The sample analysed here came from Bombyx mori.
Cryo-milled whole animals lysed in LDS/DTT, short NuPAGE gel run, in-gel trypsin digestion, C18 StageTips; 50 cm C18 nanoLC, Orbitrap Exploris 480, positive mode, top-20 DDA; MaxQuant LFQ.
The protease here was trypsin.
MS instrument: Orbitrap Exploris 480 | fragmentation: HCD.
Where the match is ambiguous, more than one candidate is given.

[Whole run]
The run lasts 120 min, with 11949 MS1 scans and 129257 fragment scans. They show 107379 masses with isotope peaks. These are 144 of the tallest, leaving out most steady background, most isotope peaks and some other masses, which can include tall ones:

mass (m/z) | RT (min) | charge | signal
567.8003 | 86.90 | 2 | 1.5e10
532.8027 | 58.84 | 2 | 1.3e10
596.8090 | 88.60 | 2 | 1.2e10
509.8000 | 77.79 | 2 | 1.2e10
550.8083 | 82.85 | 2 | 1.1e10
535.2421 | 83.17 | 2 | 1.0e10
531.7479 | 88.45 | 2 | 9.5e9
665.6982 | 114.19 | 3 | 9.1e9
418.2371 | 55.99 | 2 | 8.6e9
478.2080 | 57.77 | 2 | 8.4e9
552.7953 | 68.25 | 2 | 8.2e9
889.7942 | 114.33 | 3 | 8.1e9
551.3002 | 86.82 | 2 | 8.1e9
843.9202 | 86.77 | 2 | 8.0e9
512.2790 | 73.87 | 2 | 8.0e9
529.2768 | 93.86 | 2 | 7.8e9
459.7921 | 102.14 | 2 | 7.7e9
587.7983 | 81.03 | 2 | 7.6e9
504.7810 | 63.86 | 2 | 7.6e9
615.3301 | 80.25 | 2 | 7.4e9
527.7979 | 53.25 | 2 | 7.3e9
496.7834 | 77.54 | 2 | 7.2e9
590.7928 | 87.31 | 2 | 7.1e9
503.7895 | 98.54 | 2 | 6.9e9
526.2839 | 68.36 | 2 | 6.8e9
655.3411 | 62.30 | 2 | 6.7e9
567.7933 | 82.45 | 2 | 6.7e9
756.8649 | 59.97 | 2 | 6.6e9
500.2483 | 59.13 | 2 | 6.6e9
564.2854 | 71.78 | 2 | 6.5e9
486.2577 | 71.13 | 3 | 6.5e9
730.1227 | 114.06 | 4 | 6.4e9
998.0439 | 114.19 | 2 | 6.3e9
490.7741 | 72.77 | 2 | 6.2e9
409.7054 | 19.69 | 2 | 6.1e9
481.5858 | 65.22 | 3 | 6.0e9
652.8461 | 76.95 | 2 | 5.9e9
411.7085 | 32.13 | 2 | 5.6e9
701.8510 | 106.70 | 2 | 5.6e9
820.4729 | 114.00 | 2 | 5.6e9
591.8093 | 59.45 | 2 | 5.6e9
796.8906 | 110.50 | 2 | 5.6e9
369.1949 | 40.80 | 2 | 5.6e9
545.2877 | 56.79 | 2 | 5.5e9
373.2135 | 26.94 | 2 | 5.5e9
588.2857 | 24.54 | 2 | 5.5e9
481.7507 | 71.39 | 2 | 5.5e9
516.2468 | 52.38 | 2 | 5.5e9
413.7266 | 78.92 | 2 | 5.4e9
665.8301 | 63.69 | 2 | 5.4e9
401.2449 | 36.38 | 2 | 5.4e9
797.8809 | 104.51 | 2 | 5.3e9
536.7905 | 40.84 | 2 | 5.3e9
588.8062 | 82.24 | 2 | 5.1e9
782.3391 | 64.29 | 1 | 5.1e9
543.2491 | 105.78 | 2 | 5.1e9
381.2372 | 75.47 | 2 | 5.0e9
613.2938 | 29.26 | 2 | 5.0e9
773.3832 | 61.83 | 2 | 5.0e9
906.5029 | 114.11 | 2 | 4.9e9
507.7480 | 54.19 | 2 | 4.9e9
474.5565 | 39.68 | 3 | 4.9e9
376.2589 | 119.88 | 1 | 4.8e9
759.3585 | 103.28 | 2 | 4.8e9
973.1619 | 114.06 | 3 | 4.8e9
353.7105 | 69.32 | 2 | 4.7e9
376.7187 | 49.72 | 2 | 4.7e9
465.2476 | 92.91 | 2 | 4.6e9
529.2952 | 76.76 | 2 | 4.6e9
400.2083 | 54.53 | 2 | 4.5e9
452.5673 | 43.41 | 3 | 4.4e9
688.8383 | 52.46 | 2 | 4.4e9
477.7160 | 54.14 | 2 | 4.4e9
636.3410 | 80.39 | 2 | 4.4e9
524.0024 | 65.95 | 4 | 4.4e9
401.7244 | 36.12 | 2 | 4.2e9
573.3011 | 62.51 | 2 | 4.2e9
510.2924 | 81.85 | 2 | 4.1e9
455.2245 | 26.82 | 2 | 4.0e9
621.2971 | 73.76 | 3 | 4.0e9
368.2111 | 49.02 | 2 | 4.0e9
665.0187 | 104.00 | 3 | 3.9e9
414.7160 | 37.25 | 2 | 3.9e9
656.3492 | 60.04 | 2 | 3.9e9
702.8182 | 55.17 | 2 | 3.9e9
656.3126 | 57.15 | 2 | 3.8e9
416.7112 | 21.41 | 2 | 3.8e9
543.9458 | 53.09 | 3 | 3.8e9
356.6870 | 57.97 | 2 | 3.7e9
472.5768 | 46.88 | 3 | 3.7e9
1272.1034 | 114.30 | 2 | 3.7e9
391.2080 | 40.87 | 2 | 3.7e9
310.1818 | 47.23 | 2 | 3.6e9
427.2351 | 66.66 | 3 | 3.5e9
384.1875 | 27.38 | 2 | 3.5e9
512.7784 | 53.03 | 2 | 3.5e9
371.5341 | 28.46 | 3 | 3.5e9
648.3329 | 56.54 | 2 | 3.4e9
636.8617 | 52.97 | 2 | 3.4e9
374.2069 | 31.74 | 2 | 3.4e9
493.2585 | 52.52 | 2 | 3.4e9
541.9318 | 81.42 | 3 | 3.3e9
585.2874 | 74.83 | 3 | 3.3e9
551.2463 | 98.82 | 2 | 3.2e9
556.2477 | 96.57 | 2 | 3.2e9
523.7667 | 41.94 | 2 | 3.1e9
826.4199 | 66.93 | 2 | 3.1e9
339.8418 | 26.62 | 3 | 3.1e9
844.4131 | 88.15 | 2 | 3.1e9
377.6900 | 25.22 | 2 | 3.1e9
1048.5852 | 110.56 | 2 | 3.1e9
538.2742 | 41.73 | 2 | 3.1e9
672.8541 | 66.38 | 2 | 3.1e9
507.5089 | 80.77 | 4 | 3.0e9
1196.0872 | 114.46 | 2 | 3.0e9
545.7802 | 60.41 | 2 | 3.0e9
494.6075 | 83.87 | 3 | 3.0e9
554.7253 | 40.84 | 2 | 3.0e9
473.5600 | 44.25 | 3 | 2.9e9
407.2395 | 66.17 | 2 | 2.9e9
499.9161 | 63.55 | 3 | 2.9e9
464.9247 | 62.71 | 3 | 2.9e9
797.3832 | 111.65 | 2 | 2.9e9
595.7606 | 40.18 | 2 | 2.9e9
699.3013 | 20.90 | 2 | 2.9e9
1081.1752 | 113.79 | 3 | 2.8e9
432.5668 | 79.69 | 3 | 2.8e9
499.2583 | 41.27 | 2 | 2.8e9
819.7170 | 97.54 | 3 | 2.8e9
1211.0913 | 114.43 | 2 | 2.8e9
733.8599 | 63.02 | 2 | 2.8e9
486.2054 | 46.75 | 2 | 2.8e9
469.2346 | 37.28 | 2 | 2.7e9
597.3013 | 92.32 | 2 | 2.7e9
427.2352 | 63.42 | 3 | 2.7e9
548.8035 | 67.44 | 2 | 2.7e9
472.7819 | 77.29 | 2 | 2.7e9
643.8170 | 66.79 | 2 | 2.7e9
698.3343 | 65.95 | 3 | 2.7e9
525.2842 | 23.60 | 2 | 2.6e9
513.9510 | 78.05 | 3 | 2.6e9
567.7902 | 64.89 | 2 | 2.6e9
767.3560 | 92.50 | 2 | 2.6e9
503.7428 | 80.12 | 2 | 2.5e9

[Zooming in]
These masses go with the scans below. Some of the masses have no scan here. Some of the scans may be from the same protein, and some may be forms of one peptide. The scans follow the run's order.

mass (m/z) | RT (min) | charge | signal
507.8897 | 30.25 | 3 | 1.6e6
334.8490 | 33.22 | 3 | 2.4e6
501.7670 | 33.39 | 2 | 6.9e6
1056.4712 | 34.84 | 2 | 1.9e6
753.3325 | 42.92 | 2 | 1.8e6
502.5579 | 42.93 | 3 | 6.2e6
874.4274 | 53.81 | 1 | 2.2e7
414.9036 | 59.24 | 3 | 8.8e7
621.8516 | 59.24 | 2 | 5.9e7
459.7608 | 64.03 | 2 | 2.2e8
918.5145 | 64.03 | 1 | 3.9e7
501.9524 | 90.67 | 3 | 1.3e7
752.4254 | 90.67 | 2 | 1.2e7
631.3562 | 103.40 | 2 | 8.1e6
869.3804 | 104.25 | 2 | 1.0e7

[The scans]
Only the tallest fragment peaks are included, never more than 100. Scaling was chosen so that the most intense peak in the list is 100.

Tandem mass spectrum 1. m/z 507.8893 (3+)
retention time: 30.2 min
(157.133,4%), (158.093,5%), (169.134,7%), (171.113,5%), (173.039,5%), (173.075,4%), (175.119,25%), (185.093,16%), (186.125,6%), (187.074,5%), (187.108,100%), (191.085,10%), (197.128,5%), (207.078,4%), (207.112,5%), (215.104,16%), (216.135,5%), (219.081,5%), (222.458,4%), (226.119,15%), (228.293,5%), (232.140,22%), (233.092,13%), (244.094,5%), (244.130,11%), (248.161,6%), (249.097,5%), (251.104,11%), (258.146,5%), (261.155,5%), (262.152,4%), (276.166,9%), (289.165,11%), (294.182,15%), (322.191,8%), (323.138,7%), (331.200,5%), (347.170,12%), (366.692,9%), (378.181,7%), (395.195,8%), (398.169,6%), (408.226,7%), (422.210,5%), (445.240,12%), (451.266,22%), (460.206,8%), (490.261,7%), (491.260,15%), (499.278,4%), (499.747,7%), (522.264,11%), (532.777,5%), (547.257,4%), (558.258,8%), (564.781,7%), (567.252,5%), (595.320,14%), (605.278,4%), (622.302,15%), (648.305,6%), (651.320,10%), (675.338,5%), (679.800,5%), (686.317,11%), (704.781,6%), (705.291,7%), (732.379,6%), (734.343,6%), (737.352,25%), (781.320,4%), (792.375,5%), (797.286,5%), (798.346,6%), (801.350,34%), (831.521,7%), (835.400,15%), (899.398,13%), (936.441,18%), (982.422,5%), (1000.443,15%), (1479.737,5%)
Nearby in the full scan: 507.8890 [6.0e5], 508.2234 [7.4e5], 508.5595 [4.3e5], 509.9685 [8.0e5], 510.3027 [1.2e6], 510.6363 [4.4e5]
Peptide candidates:
  YDDKTTM(+15.99)ENNFK, probable
Source protein: Serine protease nudel (692672, A0A8R2C6P3)
Peak assignments: a2 = 251.10, y2 = 294.18, y3 = 408.23, y4 = 522.26, y9-CH4SO(2+) = 532.78, y9(2+) = 564.78, y5 = 651.32, y11(2+) = 679.80, y6-CH4SO = 734.34, y6-NH3 = 781.32, y6 = 798.35, y7-CH4SO = 835.40, y7 = 899.40, y8-CH4SO = 936.44, y8-H2O = 982.42, y8 = 1000.44
Probable co-eluting peptide: DVDGAYM(+15.99)TK (2+), giving b2 = 215.10, y2 = 248.16, y3 = 395.20, y4 = 558.26, y6 = 686.32, y7 = 801.35

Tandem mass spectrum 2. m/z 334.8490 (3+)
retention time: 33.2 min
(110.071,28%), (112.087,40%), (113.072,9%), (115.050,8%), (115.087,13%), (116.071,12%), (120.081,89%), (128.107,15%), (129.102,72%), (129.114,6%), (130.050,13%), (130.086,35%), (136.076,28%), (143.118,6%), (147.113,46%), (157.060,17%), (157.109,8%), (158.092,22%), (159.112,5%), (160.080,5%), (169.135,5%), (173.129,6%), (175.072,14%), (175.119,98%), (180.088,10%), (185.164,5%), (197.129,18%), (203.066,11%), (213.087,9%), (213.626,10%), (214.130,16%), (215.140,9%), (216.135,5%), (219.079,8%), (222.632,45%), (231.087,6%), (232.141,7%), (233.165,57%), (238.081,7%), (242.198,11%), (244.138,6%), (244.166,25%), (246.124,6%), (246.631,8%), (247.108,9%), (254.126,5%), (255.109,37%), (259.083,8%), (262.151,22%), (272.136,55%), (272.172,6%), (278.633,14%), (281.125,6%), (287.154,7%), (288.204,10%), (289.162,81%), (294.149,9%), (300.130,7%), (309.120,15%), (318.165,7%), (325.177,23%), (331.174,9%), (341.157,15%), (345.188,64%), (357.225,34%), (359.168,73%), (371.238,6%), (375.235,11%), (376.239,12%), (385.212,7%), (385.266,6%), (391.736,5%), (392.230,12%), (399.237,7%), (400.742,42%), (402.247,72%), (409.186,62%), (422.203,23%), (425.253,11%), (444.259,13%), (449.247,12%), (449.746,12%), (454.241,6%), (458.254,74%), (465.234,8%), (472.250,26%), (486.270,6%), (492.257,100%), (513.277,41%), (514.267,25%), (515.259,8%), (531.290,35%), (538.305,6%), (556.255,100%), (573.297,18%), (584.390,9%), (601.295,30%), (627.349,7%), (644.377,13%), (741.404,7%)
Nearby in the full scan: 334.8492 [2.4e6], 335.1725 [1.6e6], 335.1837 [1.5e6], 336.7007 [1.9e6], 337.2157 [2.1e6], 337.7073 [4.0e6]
Peptide candidates:
  SDRIEINR, confident
Source protein: Serine protease nudel (692672, A0A8R2C6P3)
Peak assignments: R-NH3 immonium = 112.09, R immonium = 129.11, y1-H2O = 157.11, y1-NH3 = 158.09, a2 = 175.07, y1 = 175.12, b3(2+) = 180.09, b2 = 203.07, y2-NH3 = 272.14, y2 = 289.16, a3 = 331.17, b3-H2O = 341.16, b3 = 359.17, y6-H2O(2+) = 391.74, y6-NH3(2+) = 392.23, RIE internal = 399.24, y6(2+) = 400.74, y3 = 402.25, a4 = 444.26, y7-H2O(2+) = 449.25, y7-NH3(2+) = 449.75, b4-H2O = 454.24, y7(2+) = 458.25, b4 = 472.25, y4-H2O = 513.28, y4-NH3 = 514.27, y4 = 531.29, a5 = 573.30, b5 = 601.30, y5-NH3 = 627.35, y5 = 644.38

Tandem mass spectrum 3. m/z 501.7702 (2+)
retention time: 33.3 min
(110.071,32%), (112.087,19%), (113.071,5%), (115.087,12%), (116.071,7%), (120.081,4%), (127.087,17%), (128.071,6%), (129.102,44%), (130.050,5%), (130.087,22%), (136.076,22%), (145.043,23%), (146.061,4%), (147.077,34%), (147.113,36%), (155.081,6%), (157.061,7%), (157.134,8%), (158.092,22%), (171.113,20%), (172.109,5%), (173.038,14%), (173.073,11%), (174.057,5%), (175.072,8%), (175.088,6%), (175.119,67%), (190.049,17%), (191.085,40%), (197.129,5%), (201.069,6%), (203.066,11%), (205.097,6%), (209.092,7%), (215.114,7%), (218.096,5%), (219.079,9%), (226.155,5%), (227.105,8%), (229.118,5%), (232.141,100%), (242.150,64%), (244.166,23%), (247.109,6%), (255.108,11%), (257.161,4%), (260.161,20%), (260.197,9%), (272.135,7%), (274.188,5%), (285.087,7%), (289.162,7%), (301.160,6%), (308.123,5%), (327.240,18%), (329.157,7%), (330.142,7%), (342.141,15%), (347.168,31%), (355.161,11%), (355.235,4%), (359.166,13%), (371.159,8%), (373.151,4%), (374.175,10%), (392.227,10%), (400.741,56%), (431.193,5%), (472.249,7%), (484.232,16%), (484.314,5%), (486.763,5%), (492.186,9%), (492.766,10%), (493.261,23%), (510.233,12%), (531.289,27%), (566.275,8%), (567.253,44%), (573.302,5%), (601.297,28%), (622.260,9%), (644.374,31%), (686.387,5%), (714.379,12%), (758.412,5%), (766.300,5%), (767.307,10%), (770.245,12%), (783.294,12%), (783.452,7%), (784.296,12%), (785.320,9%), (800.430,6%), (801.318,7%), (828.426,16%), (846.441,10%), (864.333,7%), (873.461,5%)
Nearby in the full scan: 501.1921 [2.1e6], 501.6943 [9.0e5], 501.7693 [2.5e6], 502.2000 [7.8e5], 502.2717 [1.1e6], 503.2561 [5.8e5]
Same neutral mass as scan 2, at another charge and at about the same time. Recurring here: scan 2's b3, b4, b5, y1, y2, y4, y5 and y6(2+).
Peptide candidates:
  SDRIEINR, confident
Source protein: Serine protease nudel (692672, A0A8R2C6P3)
Peak assignments: R-NH3 immonium = 112.09, y1-NH3 = 158.09, a2 = 175.07, y1 = 175.12, b2 = 203.07, y2-NH3 = 272.14, y2 = 289.16, b3-NH3 = 342.14, b3 = 359.17, y6-NH3(2+) = 392.23, y6(2+) = 400.74, b4 = 472.25, p-H2O(2+) = 492.77, p-NH3(2+) = 493.26, y4 = 531.29, a5 = 573.30, b5 = 601.30, y5 = 644.37, a6 = 686.39, b6 = 714.38, y6-NH3 = 783.45, a7 = 800.43, b7 = 828.43

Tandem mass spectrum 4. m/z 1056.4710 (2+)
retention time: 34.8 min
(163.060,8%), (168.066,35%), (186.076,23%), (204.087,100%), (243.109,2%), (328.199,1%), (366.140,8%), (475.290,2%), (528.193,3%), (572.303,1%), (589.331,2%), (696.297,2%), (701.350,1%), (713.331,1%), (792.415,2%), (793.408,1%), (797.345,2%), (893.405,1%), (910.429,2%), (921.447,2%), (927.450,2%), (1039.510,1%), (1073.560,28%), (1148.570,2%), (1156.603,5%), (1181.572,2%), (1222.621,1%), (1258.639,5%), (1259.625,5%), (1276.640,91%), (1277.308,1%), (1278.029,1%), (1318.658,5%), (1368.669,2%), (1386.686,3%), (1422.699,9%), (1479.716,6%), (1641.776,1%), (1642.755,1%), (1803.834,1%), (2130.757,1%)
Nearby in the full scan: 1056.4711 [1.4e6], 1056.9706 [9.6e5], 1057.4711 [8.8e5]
Peptide candidates:
  GANIEN(+1038.38)NTLK, probable
Source protein: Serine protease nudel (692672, A0A8R2C6P3)
Peak assignments: HexNAc-2H2O oxonium = 168.07, HexNAc-H2O oxonium = 186.08, HexNAc oxonium = 204.09, b3 = 243.11, HexHexNAc oxonium = 366.14, y4 = 475.29, Hex2HexNAc oxonium = 528.19, y5-NH3 = 572.30, y5 = 589.33, b7-NH3 = 696.30, y6-NH3 = 701.35, b7 = 713.33, b8-NH3 = 797.35, b9-NH3 = 910.43, b9 = 927.45, Y0 = 1073.56, Y1 = 1276.64, Y1+Fuc = 1422.70, Y2 = 1479.72, Y3 = 1641.78, Y4 = 1803.83

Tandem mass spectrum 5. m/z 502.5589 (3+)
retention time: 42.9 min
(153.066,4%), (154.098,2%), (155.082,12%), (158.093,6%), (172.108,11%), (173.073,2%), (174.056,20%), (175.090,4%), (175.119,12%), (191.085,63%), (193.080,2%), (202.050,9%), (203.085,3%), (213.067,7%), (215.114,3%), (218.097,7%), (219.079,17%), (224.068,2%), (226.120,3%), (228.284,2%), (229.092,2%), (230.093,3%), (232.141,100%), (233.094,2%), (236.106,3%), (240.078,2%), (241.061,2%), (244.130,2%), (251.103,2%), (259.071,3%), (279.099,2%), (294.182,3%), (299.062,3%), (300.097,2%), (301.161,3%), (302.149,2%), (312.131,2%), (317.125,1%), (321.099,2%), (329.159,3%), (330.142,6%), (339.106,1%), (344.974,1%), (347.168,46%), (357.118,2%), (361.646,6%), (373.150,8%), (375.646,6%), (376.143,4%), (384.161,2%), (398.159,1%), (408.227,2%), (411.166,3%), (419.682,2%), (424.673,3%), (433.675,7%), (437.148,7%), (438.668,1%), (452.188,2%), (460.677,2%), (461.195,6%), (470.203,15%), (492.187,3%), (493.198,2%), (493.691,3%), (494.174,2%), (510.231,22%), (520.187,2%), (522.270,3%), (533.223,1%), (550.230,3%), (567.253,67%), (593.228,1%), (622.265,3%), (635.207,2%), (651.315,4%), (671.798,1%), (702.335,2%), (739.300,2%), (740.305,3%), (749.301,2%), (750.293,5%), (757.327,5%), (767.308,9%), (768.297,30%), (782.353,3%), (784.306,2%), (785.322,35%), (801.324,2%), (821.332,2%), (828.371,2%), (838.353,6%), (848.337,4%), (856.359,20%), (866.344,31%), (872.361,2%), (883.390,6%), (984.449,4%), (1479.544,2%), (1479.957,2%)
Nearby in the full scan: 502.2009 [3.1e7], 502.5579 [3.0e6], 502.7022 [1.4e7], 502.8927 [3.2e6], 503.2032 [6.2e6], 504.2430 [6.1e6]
Relative to scan 1, this peptide measures about 15.99 Da lighter. Shared peaks include scan 1's y2, y3, y4 and y5. Moved by the same mass, divided by the ion's charge: that scan's y6 to 782.35, y7 to 883.39, y8 to 984.45, y11(2+) to 671.80.
Peptide candidates:
  YDDKTTMENNFK, probable
Source protein: Serine protease nudel (692672, A0A8R2C6P3)
Peak assignments: a2 = 251.10, b2 = 279.10, y2 = 294.18, y3 = 408.23, y4 = 522.27, y5 = 651.32, y11(2+) = 671.80, y6 = 782.35, y7 = 883.39, y8 = 984.45

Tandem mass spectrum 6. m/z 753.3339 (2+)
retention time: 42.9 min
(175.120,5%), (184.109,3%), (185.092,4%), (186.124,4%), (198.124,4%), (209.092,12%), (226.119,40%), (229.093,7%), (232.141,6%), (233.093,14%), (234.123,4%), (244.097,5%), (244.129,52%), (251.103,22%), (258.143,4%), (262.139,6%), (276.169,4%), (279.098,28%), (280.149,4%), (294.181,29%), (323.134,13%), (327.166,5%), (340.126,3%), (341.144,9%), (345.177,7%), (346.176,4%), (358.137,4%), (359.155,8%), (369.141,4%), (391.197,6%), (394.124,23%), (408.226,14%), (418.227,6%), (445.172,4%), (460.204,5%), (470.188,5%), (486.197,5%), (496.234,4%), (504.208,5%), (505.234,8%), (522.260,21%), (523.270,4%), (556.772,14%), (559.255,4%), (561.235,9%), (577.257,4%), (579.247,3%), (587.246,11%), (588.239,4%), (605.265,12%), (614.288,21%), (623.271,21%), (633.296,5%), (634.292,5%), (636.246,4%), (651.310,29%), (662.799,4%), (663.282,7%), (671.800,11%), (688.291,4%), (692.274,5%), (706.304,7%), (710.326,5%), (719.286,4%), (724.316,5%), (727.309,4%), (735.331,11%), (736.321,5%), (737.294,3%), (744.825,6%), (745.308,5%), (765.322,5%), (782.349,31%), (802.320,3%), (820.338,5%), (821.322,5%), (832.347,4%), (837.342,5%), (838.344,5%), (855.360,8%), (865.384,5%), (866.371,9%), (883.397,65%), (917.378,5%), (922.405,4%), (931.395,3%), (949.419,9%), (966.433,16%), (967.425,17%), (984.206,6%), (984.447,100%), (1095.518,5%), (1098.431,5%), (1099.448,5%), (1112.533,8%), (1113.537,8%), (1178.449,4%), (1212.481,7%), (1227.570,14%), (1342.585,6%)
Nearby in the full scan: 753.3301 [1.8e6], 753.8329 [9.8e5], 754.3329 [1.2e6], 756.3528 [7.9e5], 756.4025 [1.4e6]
The same neutral mass as scan 5, in a different charge state and at about the same time. The peaks in common include that scan's y2, y3, y4, y5, y6, y7, y8 and y11(2+).
Peptide candidates:
  YDDKTTMENNFK, confident
Source protein: Serine protease nudel (692672, A0A8R2C6P3)
Peak assignments: NN internal = 229.09, TM internal = 233.09, DK internal = 244.13, a2 = 251.10, y2-H2O = 276.17, b2 = 279.10, y2 = 294.18, DKT-H2O internal = 327.17, ENN-H2O internal = 340.13, DKT internal = 345.18, ENN internal = 358.14, DDK internal = 359.16, y3-NH3 = 391.20, b3 = 394.12, y3 = 408.23, DDKT internal = 460.20, b4-H2O = 504.21, y4-NH3 = 505.23, y4 = 522.26, y9(2+) = 556.77, y10(2+) = 614.29, b5 = 623.27, y5-H2O = 633.30, y5 = 651.31, y11-H2O(2+) = 662.80, y11-NH3(2+) = 663.28, y11(2+) = 671.80, b6-H2O = 706.30, b6 = 724.32, p-NH3(2+) = 744.83, y6-NH3 = 765.32, y6 = 782.35, b7-H2O = 837.34, b7 = 855.36, y7-H2O = 865.38, y7-NH3 = 866.37, y7 = 883.40, y8-H2O = 966.43, y8-NH3 = 967.43, y8 = 984.45, y9-NH3 = 1095.52, b9 = 1098.43, y9 = 1112.53, y9 13C = 1113.54, b10 = 1212.48, y10 = 1227.57, y11 = 1342.59

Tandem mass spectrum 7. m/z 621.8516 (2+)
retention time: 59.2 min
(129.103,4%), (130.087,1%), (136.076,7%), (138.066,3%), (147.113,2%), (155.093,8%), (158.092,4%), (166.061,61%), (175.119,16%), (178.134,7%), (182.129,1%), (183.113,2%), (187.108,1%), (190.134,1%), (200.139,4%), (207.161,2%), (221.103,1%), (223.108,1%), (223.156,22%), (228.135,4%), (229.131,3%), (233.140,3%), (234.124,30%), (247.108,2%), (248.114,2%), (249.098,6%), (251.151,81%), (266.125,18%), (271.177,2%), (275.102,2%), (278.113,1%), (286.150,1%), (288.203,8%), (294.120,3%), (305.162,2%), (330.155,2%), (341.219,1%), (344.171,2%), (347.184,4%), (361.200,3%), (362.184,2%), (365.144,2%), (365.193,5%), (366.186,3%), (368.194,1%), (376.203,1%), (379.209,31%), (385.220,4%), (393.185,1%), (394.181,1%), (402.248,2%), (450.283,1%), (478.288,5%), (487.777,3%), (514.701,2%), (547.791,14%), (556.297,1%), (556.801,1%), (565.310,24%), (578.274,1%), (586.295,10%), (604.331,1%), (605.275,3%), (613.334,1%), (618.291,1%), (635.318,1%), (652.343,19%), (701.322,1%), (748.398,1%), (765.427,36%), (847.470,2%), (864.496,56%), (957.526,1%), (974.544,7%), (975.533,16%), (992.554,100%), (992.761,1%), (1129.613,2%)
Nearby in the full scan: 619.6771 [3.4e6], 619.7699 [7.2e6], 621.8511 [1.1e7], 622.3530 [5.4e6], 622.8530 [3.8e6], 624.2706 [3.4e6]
Peptide candidates:
  IHQVISYNLR, confident
Source protein: Serine protease nudel (692672, A0A8R2C6P3)
Peak assignments: Y immonium = 136.08, y1-NH3 = 158.09, y1 = 175.12, QV-CO internal = 200.14, a2 = 223.16, QV internal = 228.14, b2-H2O = 233.14, b2 = 251.15, HQ internal = 266.13, y2-NH3 = 271.18, YN internal = 278.11, y2 = 288.20, QVI internal = 341.22, b3-H2O = 361.20, b3-NH3 = 362.18, SYN internal = 365.14, HQV internal = 365.19, b3 = 379.21, y3-NH3 = 385.22, y3 = 402.25, y8-H2O(2+) = 487.78, y9-NH3(2+) = 556.80, y4 = 565.31, p-NH3(2+) = 613.33, y5-NH3 = 635.32, y5 = 652.34, y6-NH3 = 748.40, y6 = 765.43, y7-NH3 = 847.47, y7 = 864.50, y8-H2O = 974.54, y8-NH3 = 975.53, y8 = 992.55, y9 = 1129.61

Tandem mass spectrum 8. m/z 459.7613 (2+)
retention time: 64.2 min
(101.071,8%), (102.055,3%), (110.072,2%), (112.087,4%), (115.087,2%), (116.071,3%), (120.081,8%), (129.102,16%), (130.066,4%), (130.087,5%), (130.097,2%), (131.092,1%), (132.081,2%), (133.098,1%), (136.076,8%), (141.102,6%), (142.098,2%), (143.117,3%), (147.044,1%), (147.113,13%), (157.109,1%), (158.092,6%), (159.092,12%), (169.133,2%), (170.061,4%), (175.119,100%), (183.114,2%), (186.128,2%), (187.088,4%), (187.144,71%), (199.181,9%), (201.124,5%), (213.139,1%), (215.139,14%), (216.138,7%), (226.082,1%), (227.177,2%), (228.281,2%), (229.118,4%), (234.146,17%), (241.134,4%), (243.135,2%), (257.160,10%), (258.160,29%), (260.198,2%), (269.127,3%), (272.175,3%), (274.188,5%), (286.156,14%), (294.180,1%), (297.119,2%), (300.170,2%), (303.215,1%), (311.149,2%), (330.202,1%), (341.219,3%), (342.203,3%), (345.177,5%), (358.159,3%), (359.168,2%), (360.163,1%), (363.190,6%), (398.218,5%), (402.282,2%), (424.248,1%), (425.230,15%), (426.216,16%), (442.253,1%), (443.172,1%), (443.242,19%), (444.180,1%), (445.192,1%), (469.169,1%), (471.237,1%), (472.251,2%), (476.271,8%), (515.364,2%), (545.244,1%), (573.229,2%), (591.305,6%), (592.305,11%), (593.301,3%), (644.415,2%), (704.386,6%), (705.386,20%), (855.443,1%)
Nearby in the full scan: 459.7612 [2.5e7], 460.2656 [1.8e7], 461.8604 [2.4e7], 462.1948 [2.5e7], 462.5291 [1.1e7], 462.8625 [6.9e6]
Peptide candidates:
  TLIDIESK, confident
Source protein: Serine protease nudel (692672, A0A8R2C6P3)
Peak assignments: E immonium = 102.06, y1-H2O = 129.10, y1-NH3 = 130.09, y1-NH3 13C = 131.09, y1 = 147.11, a2 = 187.14, b2 = 215.14, y2-H2O = 216.14, y2 = 234.15, LID internal = 342.20, y3-H2O = 345.18, DIE internal = 358.16, y3 = 363.19, b4 = 443.24, DIES internal = 445.19, y4 = 476.27, y5 = 591.31, y6 = 704.39

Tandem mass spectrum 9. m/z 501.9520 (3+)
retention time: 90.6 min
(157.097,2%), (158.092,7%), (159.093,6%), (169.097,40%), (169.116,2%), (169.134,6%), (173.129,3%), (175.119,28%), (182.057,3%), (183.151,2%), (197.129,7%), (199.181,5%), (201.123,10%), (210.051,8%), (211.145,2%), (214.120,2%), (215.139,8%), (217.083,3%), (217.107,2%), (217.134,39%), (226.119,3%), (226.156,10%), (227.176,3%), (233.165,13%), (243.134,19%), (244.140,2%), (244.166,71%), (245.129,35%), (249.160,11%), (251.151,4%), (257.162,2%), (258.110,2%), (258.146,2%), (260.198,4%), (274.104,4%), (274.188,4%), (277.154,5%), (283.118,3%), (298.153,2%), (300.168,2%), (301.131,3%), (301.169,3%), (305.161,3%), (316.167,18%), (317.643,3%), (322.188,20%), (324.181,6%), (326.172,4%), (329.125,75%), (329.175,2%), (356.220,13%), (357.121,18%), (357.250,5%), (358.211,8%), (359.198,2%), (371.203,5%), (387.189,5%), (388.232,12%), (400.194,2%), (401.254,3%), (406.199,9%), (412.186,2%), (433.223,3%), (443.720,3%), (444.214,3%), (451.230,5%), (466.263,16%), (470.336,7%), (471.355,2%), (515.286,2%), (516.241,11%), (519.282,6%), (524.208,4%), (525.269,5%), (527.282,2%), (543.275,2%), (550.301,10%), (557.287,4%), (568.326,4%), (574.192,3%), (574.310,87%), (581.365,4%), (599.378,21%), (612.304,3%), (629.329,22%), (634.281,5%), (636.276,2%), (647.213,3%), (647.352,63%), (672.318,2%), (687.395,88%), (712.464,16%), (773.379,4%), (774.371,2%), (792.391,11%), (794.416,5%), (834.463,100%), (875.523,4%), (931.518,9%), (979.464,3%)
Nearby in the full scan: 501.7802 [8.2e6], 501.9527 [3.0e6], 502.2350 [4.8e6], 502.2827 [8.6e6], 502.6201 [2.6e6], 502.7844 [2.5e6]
Peptide candidates:
  NKSEGLYIELLPK, confident
Source protein: Serine protease nudel (692672, A0A8R2C6P3)
Peak assignments: b2-NH3 = 226.12, y2-H2O = 226.16, y2 = 244.17, SEG internal = 274.10, IEL internal = 356.22, y3 = 357.25, SEGL internal = 387.19, YIE internal = 406.20, y4 = 470.34, b5 = 516.24, LYIE internal = 519.28, b10(2+) = 574.31, y5-H2O = 581.37, y5 = 599.38, b6-NH3 = 612.30, b6 = 629.33, y6 = 712.46, b7-H2O = 774.37, b7 = 792.39, y7 = 875.52
Probable co-eluting peptide: APFIWNVR (2+), giving b2 = 169.10, y1 = 175.12, y2 = 274.19, b3 = 316.17, y3 = 388.23, y5 = 687.40, y6 = 834.46, y7 = 931.52

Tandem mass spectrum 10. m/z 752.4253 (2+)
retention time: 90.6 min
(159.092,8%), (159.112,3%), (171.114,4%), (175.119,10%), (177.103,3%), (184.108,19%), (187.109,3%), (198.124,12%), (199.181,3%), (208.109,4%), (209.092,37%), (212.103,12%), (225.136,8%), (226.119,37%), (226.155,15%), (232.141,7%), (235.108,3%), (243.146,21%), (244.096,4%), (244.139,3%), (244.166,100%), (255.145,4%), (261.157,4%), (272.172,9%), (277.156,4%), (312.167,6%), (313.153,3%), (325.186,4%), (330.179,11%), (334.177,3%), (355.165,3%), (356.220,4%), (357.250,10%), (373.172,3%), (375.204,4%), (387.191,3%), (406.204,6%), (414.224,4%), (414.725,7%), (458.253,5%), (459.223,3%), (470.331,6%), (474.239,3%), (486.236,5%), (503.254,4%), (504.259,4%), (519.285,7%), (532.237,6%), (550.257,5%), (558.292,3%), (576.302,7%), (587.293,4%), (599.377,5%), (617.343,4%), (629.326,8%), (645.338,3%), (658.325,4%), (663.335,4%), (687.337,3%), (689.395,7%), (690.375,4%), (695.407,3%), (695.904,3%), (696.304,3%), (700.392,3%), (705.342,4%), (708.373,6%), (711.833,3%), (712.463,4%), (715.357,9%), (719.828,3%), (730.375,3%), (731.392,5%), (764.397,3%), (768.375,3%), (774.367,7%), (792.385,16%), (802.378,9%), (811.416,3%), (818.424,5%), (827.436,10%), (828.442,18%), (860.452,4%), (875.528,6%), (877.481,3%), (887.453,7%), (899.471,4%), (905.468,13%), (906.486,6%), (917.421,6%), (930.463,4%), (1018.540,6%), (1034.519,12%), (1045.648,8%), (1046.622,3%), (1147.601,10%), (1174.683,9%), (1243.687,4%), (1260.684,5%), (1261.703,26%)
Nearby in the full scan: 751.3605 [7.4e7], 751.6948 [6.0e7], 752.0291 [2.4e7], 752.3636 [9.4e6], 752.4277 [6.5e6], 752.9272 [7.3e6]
Same neutral mass as scan 9, at another charge and at about the same time. The peaks in common include scan 9's b6, b7, y2, y3, y4, y5, y6 and y7.
Peptide candidates:
  NKSEGLYIELLPK, confident
Source protein: Serine protease nudel (692672, A0A8R2C6P3)
Peak assignments: GL internal = 171.11, b2-H2O = 225.14, b2-NH3 = 226.12, y2-H2O = 226.16, b2 = 243.15, y2 = 244.17, LY internal = 277.16, b3-H2O = 312.17, b3-NH3 = 313.15, b3 = 330.18, GLY internal = 334.18, IEL internal = 356.22, y3 = 357.25, SEGL internal = 387.19, b4 = 459.22, y4 = 470.33, LYIE internal = 519.29, y5 = 599.38, b6 = 629.33, y12(2+) = 695.41, y12(2+) 13C = 695.90, y6 = 712.46, a7 = 764.40, b7-H2O = 774.37, b7 = 792.39, y7 = 875.53, a8 = 877.48, b8-H2O = 887.45, b8 = 905.47, b9 = 1034.52, y9 = 1045.65, b10 = 1147.60, y10 = 1174.68, y11-H2O = 1243.69, b11 = 1260.68, y11 = 1261.70

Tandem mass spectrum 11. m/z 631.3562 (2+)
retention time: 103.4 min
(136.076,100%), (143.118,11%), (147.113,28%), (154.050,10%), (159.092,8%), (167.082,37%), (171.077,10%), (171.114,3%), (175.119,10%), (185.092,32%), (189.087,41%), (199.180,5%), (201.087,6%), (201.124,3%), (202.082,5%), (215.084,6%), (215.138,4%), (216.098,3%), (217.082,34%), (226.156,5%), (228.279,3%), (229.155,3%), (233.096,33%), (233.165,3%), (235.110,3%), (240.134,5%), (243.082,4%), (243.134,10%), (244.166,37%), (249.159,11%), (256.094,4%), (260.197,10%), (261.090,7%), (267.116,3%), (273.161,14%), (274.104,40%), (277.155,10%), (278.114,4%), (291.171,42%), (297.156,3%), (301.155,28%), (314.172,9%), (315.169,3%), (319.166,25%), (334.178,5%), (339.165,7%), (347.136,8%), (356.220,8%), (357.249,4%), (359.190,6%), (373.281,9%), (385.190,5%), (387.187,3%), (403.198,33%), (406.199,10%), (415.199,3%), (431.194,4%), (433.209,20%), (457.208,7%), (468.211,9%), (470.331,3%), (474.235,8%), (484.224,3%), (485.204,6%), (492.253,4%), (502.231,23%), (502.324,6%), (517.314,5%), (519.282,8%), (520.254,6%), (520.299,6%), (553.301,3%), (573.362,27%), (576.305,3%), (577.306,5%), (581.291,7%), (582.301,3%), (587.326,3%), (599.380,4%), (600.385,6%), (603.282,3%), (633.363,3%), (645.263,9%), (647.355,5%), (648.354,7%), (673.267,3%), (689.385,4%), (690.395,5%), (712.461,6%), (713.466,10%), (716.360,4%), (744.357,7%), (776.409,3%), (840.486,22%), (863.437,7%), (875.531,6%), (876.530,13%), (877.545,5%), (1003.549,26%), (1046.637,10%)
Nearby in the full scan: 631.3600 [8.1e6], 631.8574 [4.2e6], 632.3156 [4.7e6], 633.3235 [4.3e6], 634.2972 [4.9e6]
Against scan 9, this peptide measures about 242.14 Da lighter. Shared peaks include scan 9's y2, y3, y4, y5, y6 and y7. Shifted by that mass: that scan's b5 to 274.10 (b3 here), b6 to 387.19 (b4 here).
Peptide candidates:
  SEGLYIELLPK, confident
Source protein: Serine protease nudel (692672, A0A8R2C6P3)
Peak assignments: Y immonium = 136.08, y1 = 147.11, a2 = 189.09, b2 = 217.08, y2-H2O = 226.16, y2 = 244.17, b3-H2O = 256.09, b3 = 274.10, GLY internal = 334.18, IEL internal = 356.22, y3 = 357.25, b4 = 387.19, YIE internal = 406.20, y4 = 470.33, LYIE internal = 519.28, y5 = 599.38, y6 = 712.46, y7 = 875.53

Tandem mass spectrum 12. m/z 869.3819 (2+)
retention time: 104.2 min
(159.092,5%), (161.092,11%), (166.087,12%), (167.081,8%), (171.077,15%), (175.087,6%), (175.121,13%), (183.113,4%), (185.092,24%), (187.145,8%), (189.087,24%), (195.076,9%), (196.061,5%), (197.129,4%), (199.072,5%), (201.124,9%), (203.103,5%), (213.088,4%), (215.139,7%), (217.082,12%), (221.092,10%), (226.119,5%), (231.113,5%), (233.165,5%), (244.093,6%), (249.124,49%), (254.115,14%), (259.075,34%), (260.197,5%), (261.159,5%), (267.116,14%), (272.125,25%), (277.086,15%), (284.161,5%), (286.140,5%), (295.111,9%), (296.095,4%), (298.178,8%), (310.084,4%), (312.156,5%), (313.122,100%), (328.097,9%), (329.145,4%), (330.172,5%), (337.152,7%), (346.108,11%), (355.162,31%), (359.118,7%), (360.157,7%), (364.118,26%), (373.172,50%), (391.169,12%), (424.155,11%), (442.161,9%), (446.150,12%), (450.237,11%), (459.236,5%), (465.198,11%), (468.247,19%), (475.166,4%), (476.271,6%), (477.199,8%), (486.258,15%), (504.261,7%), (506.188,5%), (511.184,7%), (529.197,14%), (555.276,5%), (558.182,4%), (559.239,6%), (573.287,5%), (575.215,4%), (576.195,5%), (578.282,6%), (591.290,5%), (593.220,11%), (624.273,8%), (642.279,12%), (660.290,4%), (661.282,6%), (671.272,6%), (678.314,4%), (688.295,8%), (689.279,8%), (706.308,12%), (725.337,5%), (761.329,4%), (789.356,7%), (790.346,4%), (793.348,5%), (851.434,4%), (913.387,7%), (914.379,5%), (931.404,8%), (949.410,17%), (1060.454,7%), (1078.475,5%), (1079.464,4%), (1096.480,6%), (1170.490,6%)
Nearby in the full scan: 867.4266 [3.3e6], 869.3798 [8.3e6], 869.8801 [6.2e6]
Peptide candidates:
  STTTLSDNEFLSEM(+15.99)F, confident
Source protein: Serine protease nudel (692672, A0A8R2C6P3)
Peak assignments: a2 = 161.09, y1 = 166.09, b2-H2O = 171.08, b2 = 189.09, y2-CH4SO = 249.12, b3-H2O = 272.13, y2-H2O = 295.11, y2 = 313.12, SEM(+15.99)-H2O internal = 346.11, DNE internal = 359.12, SEM(+15.99) internal = 364.12, b4-H2O = 373.17, y3-H2O = 424.16, y3 = 442.16, SDNE internal = 446.15, y4-CH4SO = 465.20, a5 = 476.27, LSEM(+15.99) internal = 477.20, b5-H2O = 486.26, b5 = 504.26, DNEF internal = 506.19, y4-H2O = 511.18, y4 = 529.20, b6-H2O = 573.29, y5-CH4SO = 578.28, y5-H2O = 624.27, y5 = 642.28, y6 = 789.36, b9-H2O = 931.40, b9 = 949.41, b10-H2O = 1078.48, b10 = 1096.48, y10-CH4SO = 1170.49

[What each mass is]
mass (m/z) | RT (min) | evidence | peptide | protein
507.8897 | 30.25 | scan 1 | YDDKTTM(+15.99)ENNFK | Serine protease nudel (A0A8R2C6P3)
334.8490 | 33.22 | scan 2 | SDRIEINR | Serine protease nudel (A0A8R2C6P3)
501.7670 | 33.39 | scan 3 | SDRIEINR | Serine protease nudel (A0A8R2C6P3)
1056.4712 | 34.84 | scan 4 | GANIEN(+1038.38)NTLK | Serine protease nudel (A0A8R2C6P3)
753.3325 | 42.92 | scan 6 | YDDKTTMENNFK | Serine protease nudel (A0A8R2C6P3)
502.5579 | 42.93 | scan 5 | YDDKTTMENNFK | Serine protease nudel (A0A8R2C6P3)
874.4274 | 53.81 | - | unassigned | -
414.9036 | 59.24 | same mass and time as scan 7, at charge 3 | IHQVISYNLR | Serine protease nudel (A0A8R2C6P3)
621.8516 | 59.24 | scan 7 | IHQVISYNLR | Serine protease nudel (A0A8R2C6P3)
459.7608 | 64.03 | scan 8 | TLIDIESK | Serine protease nudel (A0A8R2C6P3)
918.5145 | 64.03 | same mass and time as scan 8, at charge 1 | TLIDIESK | Serine protease nudel (A0A8R2C6P3)
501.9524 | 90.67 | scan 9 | NKSEGLYIELLPK | Serine protease nudel (A0A8R2C6P3)
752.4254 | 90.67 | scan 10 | NKSEGLYIELLPK | Serine protease nudel (A0A8R2C6P3)
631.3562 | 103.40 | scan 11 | SEGLYIELLPK | Serine protease nudel (A0A8R2C6P3)
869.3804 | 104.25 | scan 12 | STTTLSDNEFLSEM(+15.99)F | Serine protease nudel (A0A8R2C6P3)

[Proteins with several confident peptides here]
- Scans 1, 2, 3, 4, 5, 6, 7, 8, 9, 10, 11 and 12: 8 peptides of Serine protease nudel (692672, A0A8R2C6P3). These scans cover residues 923-937, 943-950, 954-963, 985-996, 1177-1189, 1223-1230 and 1265-1274 of its 2014 residues.